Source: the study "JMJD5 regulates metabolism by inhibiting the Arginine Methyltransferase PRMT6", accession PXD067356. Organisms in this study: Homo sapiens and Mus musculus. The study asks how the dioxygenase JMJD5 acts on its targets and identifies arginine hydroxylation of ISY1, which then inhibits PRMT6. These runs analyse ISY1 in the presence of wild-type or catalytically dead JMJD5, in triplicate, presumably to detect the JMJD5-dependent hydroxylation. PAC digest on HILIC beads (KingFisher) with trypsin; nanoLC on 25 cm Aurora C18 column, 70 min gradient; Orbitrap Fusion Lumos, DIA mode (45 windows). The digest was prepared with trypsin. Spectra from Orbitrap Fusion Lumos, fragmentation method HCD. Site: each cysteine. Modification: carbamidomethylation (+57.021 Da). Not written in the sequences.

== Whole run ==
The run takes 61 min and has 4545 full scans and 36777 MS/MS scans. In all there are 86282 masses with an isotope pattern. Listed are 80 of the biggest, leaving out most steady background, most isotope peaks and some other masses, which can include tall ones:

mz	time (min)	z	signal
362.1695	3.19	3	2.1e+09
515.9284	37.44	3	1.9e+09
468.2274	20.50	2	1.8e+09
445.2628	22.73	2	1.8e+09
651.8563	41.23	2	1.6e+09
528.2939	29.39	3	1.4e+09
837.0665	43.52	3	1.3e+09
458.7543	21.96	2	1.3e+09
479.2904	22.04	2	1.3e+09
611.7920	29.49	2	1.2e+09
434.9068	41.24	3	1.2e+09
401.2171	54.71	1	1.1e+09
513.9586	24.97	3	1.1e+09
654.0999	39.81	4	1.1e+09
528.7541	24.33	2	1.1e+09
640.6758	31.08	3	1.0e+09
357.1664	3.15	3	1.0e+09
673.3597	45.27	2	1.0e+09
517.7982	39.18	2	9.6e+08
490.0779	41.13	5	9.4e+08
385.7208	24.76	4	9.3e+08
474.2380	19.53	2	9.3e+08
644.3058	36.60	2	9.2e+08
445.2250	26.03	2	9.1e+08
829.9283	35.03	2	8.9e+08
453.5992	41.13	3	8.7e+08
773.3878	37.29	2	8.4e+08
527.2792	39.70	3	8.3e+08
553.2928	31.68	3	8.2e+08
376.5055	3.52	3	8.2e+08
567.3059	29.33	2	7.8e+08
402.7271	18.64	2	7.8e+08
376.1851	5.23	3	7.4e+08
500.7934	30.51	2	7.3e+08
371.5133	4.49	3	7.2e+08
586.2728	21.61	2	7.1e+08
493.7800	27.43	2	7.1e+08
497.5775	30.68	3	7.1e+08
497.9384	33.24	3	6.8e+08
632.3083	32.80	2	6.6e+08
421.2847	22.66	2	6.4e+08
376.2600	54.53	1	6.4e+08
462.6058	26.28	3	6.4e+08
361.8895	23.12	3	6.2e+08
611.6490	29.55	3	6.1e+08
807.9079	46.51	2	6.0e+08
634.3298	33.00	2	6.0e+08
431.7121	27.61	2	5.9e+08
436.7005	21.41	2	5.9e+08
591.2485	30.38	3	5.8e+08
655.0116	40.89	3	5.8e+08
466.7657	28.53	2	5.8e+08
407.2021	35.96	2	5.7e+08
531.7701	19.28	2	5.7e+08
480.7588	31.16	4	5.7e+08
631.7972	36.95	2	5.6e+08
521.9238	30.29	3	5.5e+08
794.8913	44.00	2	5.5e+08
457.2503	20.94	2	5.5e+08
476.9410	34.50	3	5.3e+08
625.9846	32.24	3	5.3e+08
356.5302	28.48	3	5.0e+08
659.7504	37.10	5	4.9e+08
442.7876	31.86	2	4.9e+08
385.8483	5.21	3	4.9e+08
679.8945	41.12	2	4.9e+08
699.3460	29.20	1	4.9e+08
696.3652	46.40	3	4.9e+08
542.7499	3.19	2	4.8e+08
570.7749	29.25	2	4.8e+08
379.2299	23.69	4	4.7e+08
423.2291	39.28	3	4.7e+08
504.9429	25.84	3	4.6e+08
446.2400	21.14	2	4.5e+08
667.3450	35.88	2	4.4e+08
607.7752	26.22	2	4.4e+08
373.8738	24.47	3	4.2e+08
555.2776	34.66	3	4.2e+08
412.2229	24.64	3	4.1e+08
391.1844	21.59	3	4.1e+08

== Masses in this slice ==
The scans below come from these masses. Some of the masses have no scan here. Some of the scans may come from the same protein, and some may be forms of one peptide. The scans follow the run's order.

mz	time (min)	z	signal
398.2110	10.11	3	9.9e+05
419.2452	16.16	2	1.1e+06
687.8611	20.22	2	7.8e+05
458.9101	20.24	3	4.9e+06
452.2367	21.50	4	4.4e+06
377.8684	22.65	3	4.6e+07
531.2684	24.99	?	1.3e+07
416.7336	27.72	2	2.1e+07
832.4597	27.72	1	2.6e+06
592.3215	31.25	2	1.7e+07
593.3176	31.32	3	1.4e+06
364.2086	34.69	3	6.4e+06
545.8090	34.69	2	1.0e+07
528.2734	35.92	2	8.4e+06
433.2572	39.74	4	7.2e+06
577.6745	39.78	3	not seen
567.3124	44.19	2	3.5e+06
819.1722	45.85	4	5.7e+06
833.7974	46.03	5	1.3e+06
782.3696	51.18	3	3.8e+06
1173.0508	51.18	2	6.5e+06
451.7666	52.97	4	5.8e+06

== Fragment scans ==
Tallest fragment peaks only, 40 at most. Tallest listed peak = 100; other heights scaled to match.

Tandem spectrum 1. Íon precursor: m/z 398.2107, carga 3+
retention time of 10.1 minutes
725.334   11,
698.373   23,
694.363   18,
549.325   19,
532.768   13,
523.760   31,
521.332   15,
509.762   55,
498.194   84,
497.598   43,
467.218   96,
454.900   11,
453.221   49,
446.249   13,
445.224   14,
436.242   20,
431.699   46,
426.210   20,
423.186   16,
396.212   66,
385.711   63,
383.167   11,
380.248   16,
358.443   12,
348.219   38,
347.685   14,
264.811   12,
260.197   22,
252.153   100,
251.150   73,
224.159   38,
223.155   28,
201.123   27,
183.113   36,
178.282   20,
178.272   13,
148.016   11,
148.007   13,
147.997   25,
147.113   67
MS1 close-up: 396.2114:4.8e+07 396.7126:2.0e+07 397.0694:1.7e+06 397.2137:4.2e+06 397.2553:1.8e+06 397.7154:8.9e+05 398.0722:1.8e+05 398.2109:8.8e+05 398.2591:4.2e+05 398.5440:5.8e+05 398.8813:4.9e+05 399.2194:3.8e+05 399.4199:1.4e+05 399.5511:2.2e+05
Annotation:
ion	m/z
y1 +K	147.113
y2 +I	260.197
y6^2	348.219
b3 +[Gln->pyro-Glu]-QRD	383.167
b4 +D	498.194
b6 +AR	725.334
b7^2 +H	431.699
b8^2 +A	467.218
b9^2 +I	523.760
b7-NH3^2	423.186
int(ARHA)	436.242
Proposed peptide: [Gln->pyro-Glu]-QRDDARHAIK (near certain)
From: Mediator of RNA polymerase II transcription subunit 12 (MED12, Q93074)

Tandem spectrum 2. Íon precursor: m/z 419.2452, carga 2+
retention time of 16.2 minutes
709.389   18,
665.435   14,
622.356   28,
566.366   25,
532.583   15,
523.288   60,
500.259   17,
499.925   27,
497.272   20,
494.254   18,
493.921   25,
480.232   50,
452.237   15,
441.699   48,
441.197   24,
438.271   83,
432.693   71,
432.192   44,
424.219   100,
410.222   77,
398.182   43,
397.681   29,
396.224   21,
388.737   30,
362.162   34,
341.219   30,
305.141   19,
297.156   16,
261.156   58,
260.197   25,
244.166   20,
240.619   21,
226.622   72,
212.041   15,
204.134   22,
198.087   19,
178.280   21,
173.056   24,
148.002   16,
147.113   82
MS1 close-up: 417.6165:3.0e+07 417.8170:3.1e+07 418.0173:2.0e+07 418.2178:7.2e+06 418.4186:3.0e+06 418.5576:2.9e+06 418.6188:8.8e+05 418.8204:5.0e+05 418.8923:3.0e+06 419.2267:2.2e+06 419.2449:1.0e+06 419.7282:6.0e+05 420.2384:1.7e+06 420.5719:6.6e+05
Annotation:
ion	m/z
y1 +K	147.113
y2 +P	244.166
y3 +P	341.219
y4 +P	438.271
y5 +K	566.366
y6 +V	665.435
b1 +[Carbamyl]-E	173.056
b4 +VKP	497.272
Proposed peptide: [Carbamyl]-EVKPPPK (very likely)
From: Mediator of RNA polymerase II transcription subunit 12 (MED12, Q93074)

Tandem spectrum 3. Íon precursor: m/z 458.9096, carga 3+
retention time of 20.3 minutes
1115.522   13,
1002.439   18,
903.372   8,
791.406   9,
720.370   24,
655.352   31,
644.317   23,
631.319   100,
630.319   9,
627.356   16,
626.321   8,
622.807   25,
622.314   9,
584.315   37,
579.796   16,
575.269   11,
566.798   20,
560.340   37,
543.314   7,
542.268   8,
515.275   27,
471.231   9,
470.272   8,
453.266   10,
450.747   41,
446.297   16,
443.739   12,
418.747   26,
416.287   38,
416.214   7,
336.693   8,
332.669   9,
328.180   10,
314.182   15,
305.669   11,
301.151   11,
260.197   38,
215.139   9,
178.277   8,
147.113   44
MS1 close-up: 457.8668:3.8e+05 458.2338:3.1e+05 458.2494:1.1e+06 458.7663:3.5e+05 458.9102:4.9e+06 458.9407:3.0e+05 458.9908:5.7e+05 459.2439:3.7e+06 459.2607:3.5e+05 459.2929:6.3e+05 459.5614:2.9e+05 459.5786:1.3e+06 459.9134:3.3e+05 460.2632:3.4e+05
Annotation:
ion	m/z
y1 +K	147.113
y2 +I	260.197
y4 +SV	446.297
y5 +N	560.340
y6 +C	720.370
y7 +A	791.406
y10^2 +RAN	566.798
y11^2 +E	631.319
b4	470.272
b5 +N	584.315
b6 +A	655.352
b6^2	328.180
b10	1115.522
y5-NH3	543.314
y11-H2O^2	622.314
y11-NH3^2	622.807
a2	215.139
a6	627.356
int(NSV)	301.151
int(ERAN)	471.231
Proposed peptide: IERANACNSVIK (near certain)
From: Sarcoplasmic/endoplasmic reticulum calcium ATPase 2 (ATP2A2, P16615)

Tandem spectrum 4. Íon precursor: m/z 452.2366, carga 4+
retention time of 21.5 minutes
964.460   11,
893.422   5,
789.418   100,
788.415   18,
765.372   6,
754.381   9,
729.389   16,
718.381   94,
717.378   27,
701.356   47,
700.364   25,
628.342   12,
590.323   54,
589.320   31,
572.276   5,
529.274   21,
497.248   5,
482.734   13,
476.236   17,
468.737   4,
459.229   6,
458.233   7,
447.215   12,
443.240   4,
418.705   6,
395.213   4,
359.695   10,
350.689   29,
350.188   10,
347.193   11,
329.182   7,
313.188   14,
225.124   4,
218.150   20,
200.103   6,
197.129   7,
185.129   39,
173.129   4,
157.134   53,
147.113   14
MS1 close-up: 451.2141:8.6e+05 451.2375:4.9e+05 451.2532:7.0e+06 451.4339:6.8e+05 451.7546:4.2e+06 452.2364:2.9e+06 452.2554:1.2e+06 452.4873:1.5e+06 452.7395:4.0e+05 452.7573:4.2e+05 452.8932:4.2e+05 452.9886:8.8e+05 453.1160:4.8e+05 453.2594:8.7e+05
Annotation:
ion	m/z
y1 +K	147.113
y4 +SHS	458.233
y5 +A	529.274
y6 +V	628.342
y7 +T	729.389
b5	497.248
b9	765.372
b10^2 +A	418.705
b11 +G	893.422
b11^2	447.215
b12 +A	964.460
b12^2	482.734
int(AGA)	200.103
Proposed peptide: GPARDPGGGAGAITVASHSK (near certain)
From: Protein FAM83H (FAM83H, Q6ZRV2)
Likely co-fragmented peptide: LAQLEEAK, 2+, precursor 451.25. Ions: b2 185.129, y2 218.150, b3 313.188, y3 347.193, y4 476.236, y5 589.320, y6 717.378, y7 788.415

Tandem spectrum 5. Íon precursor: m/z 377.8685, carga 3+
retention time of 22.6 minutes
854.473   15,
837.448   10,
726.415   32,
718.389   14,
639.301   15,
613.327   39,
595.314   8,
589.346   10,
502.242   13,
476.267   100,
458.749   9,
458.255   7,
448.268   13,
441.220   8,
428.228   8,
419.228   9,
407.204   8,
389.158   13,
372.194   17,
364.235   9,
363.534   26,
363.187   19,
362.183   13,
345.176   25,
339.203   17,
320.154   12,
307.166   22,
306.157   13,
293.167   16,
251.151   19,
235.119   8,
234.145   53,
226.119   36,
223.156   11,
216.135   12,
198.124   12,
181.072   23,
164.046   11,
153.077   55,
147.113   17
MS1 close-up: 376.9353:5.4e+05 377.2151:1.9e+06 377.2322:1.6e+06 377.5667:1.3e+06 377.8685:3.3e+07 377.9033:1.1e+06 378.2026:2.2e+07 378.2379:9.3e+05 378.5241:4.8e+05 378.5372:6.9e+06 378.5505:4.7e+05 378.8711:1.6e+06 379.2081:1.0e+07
Annotation: none
Proposed peptide: unidentified

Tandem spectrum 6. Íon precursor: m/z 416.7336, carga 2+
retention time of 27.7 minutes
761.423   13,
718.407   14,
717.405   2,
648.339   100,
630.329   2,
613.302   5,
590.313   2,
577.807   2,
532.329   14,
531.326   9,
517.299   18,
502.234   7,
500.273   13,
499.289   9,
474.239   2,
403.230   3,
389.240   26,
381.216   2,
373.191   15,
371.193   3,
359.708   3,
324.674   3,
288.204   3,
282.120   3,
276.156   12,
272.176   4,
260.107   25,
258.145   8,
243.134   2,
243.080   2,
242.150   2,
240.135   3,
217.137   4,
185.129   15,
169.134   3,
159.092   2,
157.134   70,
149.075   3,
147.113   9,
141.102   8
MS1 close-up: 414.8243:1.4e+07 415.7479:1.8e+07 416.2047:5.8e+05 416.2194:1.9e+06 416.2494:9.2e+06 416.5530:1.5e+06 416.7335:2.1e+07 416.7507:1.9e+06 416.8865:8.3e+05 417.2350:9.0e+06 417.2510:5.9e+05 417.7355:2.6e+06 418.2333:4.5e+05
Annotation:
ion	m/z
y1 +K	147.113
y2 +E	276.156
y3 +L	389.240
y4 +Q	517.299
y5 +M	648.339
y5^2	324.674
y6 +L	761.423
y6^2	381.216
b2 +AL	185.129
y2-H2O	258.145
y4-H2O	499.289
y4-NH3	500.273
y5-H2O	630.329
a2	157.134
int(QL)	242.150
int(LE)	243.134
int(MQ)	260.107
int(QLE)	371.193
int(LMQ)	373.191
int(MQLE)	502.234
Proposed peptide: ALMQLEK (near certain)
From: MAU2 chromatid cohesion factor homolog (MAU2, Q9Y6X3)

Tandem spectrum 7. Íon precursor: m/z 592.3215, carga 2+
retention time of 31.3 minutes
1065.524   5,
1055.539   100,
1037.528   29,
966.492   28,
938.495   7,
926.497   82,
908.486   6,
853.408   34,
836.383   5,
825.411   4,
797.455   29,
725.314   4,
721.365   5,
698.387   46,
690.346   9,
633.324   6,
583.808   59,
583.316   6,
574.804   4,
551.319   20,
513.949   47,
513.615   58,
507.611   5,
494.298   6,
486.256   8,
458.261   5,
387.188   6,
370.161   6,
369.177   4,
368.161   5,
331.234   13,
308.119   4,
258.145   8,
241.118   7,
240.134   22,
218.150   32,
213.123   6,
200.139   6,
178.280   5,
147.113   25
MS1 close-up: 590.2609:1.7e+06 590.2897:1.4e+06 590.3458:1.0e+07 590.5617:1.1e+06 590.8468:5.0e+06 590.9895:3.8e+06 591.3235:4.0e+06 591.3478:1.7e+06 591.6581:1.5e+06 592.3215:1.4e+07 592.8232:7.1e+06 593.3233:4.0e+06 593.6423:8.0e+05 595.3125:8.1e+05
Annotation:
ion	m/z
y1 +K	147.113
y2 +A	218.150
y3 +L	331.234
y4 +Y	494.298
y5 +G	551.319
y6 +F	698.387
y7 +V	797.455
y8 +E	926.497
y9 +E	1055.539
b2 +KE	258.145
b3 +E	387.188
b4 +V	486.256
b5 +F	633.324
b6 +G	690.346
b7 +Y	853.408
b8 +L	966.492
b9 +A	1037.528
y2-H2O	200.139
y8-H2O	908.486
b2-H2O	240.134
b2-NH3	241.118
b3-H2O	369.177
b3-NH3	370.161
b7-NH3	836.383
a4	458.261
a7	825.411
a8	938.495
parent-H2O^2	583.316
parent-NH3^2	583.808
int(FGY)	368.161
Proposed peptide: KEEVFGYLAK (near certain)
From: Mediator of RNA polymerase II transcription subunit 12 (MED12, Q93074)

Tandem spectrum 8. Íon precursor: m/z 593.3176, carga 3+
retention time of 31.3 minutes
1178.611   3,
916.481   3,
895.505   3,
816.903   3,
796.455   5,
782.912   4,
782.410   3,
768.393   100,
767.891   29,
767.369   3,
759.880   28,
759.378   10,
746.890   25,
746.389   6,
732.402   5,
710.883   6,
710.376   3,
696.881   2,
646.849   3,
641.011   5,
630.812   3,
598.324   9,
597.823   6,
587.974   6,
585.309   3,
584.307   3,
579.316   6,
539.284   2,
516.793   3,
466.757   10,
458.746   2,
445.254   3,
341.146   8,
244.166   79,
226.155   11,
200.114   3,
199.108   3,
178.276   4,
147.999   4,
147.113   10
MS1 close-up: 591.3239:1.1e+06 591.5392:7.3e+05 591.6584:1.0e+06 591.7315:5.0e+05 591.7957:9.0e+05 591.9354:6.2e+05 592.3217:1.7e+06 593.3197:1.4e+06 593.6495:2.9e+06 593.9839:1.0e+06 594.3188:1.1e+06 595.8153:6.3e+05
Annotation:
ion	m/z
y1 +K	147.113
y2 +P	244.166
y5 +PQD	584.307
b1 +[Carbamyl]-R	200.114
b8^2	466.757
b10^2 +VY	597.823
b12^2 +PQ	710.376
b13^2 +D	767.891
y2-H2O	226.155
b13-NH3^2	759.378
int(PQD)	341.146
b10^2 iso1	598.324
Proposed peptide: [Carbamyl]-RPRLGPPDVYPQDPK (long shot)
From: Mediator of RNA polymerase II transcription subunit 12 (MED12, Q93074) (or a close relative), if the peptide is right

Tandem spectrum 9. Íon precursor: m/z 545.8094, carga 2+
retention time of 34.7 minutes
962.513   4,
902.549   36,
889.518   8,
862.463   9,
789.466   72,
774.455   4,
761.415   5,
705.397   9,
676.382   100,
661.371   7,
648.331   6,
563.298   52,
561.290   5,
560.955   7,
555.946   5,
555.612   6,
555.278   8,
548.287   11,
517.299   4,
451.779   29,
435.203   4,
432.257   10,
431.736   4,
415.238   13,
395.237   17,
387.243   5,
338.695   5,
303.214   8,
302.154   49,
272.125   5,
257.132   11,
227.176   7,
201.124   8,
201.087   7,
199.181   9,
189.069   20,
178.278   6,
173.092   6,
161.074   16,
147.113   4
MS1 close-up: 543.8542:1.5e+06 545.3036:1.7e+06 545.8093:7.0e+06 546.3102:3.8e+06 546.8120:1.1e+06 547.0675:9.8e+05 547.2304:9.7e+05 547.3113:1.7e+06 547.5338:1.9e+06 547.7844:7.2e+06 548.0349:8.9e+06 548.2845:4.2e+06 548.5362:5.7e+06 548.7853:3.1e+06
Annotation:
ion	m/z
y1 +K	147.113
y2 +R	303.214
y3 +E	432.257
y4 +M	563.298
y5 +L	676.382
y5^2	338.695
y6 +L	789.466
y6^2	395.237
y7 +L	902.549
y7^2	451.779
y8^2 +M	517.299
b2 +GM	189.069
b3 +L	302.154
b4 +L	415.238
a2	161.074
a4	387.243
int(LL-CO)	199.181
int(LL)	227.176
Proposed peptide: GMLLLMERK (near certain)
From: MAU2 chromatid cohesion factor homolog (MAU2, Q9Y6X3)

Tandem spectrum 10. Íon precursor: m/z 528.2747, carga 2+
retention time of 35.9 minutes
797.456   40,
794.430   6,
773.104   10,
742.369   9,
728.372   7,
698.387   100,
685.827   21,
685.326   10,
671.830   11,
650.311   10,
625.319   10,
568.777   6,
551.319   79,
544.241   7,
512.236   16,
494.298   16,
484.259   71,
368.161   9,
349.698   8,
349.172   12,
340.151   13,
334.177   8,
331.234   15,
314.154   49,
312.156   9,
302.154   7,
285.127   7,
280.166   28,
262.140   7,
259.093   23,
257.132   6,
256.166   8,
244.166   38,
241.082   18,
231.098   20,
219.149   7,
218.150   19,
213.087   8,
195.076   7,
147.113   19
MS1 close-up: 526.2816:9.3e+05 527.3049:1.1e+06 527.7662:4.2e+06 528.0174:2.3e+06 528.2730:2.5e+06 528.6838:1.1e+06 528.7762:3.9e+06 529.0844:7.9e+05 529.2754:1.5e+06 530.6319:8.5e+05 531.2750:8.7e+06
Relative to scan 7, this peptide measures about 128.09 Da lighter. Shared peaks include that scan's y1, y2, y3, y4, y5, y6 and y7. Shifted by that mass: that scan's b3 to 259.093 (b2 here).
Annotation:
ion	m/z
y1 +K	147.113
y2 +A	218.150
y3 +L	331.234
y4 +Y	494.298
y5 +G	551.319
y6 +F	698.387
y6^2	349.698
y7 +V	797.456
b2 +EE	259.093
b2-H2O	241.082
b3-H2O	340.151
b5-H2O	544.241
a2	231.098
int(GYL)	334.177
int(FGY)	368.161
Proposed peptide: EEVFGYLAK (near certain)
From: Mediator of RNA polymerase II transcription subunit 12 (MED12, Q93074)

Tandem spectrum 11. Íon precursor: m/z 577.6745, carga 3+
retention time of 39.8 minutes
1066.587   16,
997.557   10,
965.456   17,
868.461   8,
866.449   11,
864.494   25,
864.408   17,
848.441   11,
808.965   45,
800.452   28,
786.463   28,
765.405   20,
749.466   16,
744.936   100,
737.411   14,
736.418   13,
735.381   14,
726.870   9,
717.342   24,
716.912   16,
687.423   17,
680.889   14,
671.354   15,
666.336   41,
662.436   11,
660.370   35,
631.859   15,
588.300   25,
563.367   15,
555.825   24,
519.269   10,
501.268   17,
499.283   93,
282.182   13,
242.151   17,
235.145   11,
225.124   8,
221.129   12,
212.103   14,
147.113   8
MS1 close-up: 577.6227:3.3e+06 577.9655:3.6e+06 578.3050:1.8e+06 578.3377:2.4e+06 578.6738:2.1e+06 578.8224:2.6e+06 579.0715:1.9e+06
Annotation:
ion	m/z
y1 +K	147.113
y4 +LFR	563.367
y5 +V	662.436
y6 +S	749.466
y11^2	687.423
y12^2 +D	744.936
y13^2 +Q	808.965
b2 +LQ	242.151
b7	868.461
y12-NH3^2	736.418
y13-NH3^2	800.452
b2-NH3	225.124
b11-H2O^2	631.859
Proposed peptide: LQDNLRQLSVLFRK via the M+1 peak (near certain)
From: Mediator of RNA polymerase II transcription subunit 30 (MED30, Q96HR3)

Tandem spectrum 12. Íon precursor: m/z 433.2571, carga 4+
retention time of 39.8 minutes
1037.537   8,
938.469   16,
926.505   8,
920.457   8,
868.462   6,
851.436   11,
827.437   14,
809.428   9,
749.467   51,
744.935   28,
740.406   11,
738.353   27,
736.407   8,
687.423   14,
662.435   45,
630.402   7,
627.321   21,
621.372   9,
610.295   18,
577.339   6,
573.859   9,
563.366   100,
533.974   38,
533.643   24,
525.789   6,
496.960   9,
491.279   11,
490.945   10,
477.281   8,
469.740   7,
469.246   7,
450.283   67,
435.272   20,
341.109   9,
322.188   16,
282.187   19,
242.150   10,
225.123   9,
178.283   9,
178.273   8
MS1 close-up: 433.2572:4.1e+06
Annotation:
ion	m/z
y3 +FRK	450.283
y4 +L	563.366
y4^2	282.187
y5 +V	662.435
y6 +S	749.467
y9^2 +RQL	573.859
y10^2 +L	630.402
y11^2 +N	687.423
y12^2 +D	744.935
y12^3	496.960
b2 +LQ	242.150
b6	740.406
b7 +Q	868.462
b8^2 +L	491.279
b2-NH3	225.123
b7-NH3	851.436
b9-H2O^2	525.789
parent^3	577.339
Proposed peptide: LQDNLRQLSVLFRK (near certain)
From: Mediator of RNA polymerase II transcription subunit 30 (MED30, Q96HR3)

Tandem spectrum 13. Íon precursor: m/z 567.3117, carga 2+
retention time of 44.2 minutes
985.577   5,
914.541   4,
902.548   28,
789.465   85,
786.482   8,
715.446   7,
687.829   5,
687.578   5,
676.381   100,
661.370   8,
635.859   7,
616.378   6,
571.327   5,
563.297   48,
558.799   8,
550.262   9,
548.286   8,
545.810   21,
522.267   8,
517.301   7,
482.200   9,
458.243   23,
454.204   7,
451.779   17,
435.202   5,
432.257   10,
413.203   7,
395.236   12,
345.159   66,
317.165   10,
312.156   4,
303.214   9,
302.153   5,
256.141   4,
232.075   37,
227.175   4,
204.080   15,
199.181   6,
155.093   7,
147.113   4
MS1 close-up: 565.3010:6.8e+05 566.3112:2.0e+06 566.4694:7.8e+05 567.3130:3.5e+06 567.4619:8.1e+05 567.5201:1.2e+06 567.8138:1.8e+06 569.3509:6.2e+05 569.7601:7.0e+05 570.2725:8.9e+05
Relative to scan 9, this peptide measures about 43.00 Da heavier. Recurring here: scan 9's y3, y4, y5, y6, y6^2, y7, y7^2 and y8^2. Moved by the same mass: scan 9's b2 to 232.075, b3 to 345.159, b4 to 458.243.
Annotation:
ion	m/z
y1 +K	147.113
y2 +R	303.214
y3 +E	432.257
y4 +M	563.297
y5 +L	676.381
y6 +L	789.465
y6^2	395.236
y7 +L	902.548
y7^2	451.779
y8^2 +M	517.301
b2 +[Carbamyl]-GM	232.075
b3 +L	345.159
b4 +L	458.243
b5 +L	571.327
a2	204.080
a3	317.165
parent-NH3^2	558.799
int(LL-CO)	199.181
int(LL)	227.175
Proposed peptide: [Carbamyl]-GMLLLMERK (very likely)
From: MAU2 chromatid cohesion factor homolog (MAU2, Q9Y6X3)

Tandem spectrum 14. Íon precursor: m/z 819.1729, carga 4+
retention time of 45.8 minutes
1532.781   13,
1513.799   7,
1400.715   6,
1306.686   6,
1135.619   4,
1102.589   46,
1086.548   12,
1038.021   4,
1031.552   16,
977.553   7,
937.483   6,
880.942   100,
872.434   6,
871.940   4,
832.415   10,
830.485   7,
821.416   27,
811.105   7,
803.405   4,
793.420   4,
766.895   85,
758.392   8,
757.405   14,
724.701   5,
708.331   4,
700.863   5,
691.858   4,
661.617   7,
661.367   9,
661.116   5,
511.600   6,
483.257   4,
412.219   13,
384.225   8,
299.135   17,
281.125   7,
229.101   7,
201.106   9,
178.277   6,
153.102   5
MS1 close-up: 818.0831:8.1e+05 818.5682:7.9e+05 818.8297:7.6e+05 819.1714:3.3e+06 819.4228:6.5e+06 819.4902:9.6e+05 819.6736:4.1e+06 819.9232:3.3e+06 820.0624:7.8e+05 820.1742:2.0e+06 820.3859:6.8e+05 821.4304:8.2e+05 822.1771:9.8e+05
Annotation:
ion	m/z
y7	830.485
y8 +F	977.553
y10 +SA	1135.619
y12 +GN	1306.686
y14 +PE	1532.781
y14^2	766.895
y14^3	511.600
y15^2 +M	832.415
y16^2 +P	880.942
y17^2 +L	937.483
y19^2 +SN	1038.021
y20^2 +P	1086.548
y20^3	724.701
b7	708.331
b8 +L	821.416
b10 +PI	1031.552
b11 +A	1102.589
b14 +PSN	1400.715
b14^2	700.863
b15 +L	1513.799
b15^2	757.405
y16-H2O^2	871.940
y16-NH3^2	872.434
b8-H2O	803.405
b14-H2O^2	691.858
a8	793.420
int(PM-CO)	201.106
int(PM)	229.101
int(PSN-H2O)	281.125
int(PSN)	299.135
int(PSNL)	412.219
Proposed peptide: TGSPLDHLPIAPSNLPMPEGNSAFTQQVRAK (very likely)
From: Mediator of RNA polymerase II transcription subunit 12 (MED12, Q93074)

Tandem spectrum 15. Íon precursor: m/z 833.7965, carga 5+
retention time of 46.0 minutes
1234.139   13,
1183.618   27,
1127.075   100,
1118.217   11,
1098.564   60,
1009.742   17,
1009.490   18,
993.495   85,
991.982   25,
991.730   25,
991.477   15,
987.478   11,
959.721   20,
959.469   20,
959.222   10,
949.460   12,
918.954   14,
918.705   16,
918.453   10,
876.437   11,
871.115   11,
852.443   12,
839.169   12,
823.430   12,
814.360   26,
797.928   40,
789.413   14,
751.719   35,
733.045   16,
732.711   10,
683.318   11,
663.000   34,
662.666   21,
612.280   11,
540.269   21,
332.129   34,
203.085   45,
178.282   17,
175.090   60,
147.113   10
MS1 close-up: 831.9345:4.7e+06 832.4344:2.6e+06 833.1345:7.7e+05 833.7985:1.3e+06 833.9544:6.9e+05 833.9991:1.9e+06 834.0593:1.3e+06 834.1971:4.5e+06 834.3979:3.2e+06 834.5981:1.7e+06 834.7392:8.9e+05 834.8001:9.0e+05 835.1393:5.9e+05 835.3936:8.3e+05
Annotation:
ion	m/z
y1 +K	147.113
y4 +YTE	540.269
y14^2	876.437
y16^2 +PH	993.495
y16^3	662.666
y18^2 +PL	1098.564
y18^3	732.711
y19^2 +G	1127.075
y19^3	751.719
y20^2 +I	1183.618
y20^3	789.413
y21^2 +T	1234.139
y23^3 +GS	871.115
y27^3	991.477
b2 +MA	203.085
b3 +E	332.129
b6 +YYR	814.360
a2	175.090
int(EYYR)	612.280
y16^3 iso1	663.000
y18^3 iso1	733.045
Proposed peptide: MAEYYRPGPAGSGGCGSTIGPLPHDVEVAIRQWDYTEK (very likely)
From: Mediator of RNA polymerase II transcription subunit 12 (MED12, Q93074)

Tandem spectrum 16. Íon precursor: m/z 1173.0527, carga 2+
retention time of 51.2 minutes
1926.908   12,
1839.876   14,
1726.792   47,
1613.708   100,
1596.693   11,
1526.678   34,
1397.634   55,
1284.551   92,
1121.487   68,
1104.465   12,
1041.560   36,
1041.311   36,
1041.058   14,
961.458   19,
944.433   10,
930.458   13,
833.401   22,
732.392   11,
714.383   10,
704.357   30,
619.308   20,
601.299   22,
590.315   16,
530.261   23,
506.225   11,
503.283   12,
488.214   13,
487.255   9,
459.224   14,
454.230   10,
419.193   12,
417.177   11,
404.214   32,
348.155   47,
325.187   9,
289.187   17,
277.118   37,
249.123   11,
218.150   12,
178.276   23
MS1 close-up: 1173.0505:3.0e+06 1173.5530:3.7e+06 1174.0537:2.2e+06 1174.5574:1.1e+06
Annotation:
ion	m/z
y2 +AK	218.150
y3 +A	289.187
y4 +D	404.214
y5 +V	503.283
y6 +S	590.315
y7 +N	704.357
y8 +E	833.401
y9 +Q	961.458
y10 +C	1121.487
y11 +Y	1284.551
y12 +L	1397.634
y13 +E	1526.678
y14 +S	1613.708
y15 +L	1726.792
y16 +L	1839.876
y17 +S	1926.908
b2 +FE	277.118
b3 +A	348.155
b4 +A	419.193
b5 +S	506.225
b6 +L	619.308
b7 +L	732.392
y9-NH3	944.433
y10-NH3	1104.465
y14-NH3	1596.693
b5-H2O	488.214
b6-H2O	601.299
b7-H2O	714.383
b9-H2O	930.458
a2	249.123
Proposed peptide: FEAASLLSELYCQENSVDAAK (near certain)
From: MAU2 chromatid cohesion factor homolog (MAU2, Q9Y6X3)

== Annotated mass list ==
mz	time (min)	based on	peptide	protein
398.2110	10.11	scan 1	[Gln->pyro-Glu]-QRDDARHAIK	MED12
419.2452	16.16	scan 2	[Carbamyl]-EVKPPPK	MED12
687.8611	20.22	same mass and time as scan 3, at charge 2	IERANACNSVIK	ATP2A2
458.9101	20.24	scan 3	IERANACNSVIK	ATP2A2
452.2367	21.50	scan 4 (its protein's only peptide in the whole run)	GPARDPGGGAGAITVASHSK	FAM83H (rests on one peptide)
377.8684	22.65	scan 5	not assigned	-
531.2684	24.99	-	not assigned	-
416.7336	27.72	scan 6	ALMQLEK	MAU2
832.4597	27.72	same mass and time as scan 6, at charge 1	ALMQLEK	MAU2
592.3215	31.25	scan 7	KEEVFGYLAK	MED12
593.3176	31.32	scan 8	[Carbamyl]-RPRLGPPDVYPQDPK (only a guess)	MED12 (or a close relative), if the peptide is right
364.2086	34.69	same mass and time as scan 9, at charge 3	GMLLLMERK	MAU2
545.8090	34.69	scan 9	GMLLLMERK	MAU2
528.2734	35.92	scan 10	EEVFGYLAK	MED12
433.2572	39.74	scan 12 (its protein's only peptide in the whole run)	LQDNLRQLSVLFRK	MED30 (rests on one peptide)
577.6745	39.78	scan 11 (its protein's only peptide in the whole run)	LQDNLRQLSVLFRK via the M+1 peak	MED30 (rests on one peptide)
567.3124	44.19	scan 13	[Carbamyl]-GMLLLMERK	MAU2
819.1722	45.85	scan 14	TGSPLDHLPIAPSNLPMPEGNSAFTQQVRAK	MED12
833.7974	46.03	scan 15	MAEYYRPGPAGSGGCGSTIGPLPHDVEVAIRQWDYTEK	MED12
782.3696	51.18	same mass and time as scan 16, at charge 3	FEAASLLSELYCQENSVDAAK	MAU2
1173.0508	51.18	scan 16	FEAASLLSELYCQENSVDAAK	MAU2
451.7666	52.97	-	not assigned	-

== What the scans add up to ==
- Scans 1, 2, 7, 10, 14 and 15: 6 peptides of Mediator of RNA polymerase II transcription subunit 12 (MED12, Q93074). These scans cover residues 139-148, 201-238, 390-420, 709-715 and 763-772 of its 2177 residues. Scan 8 may belong here too.
- Scans 6, 9, 13 and 16: 3 peptides of MAU2 chromatid cohesion factor homolog (MAU2, Q9Y6X3). These scans cover residues 107-127, 192-200 and 316-322 of its 613 residues.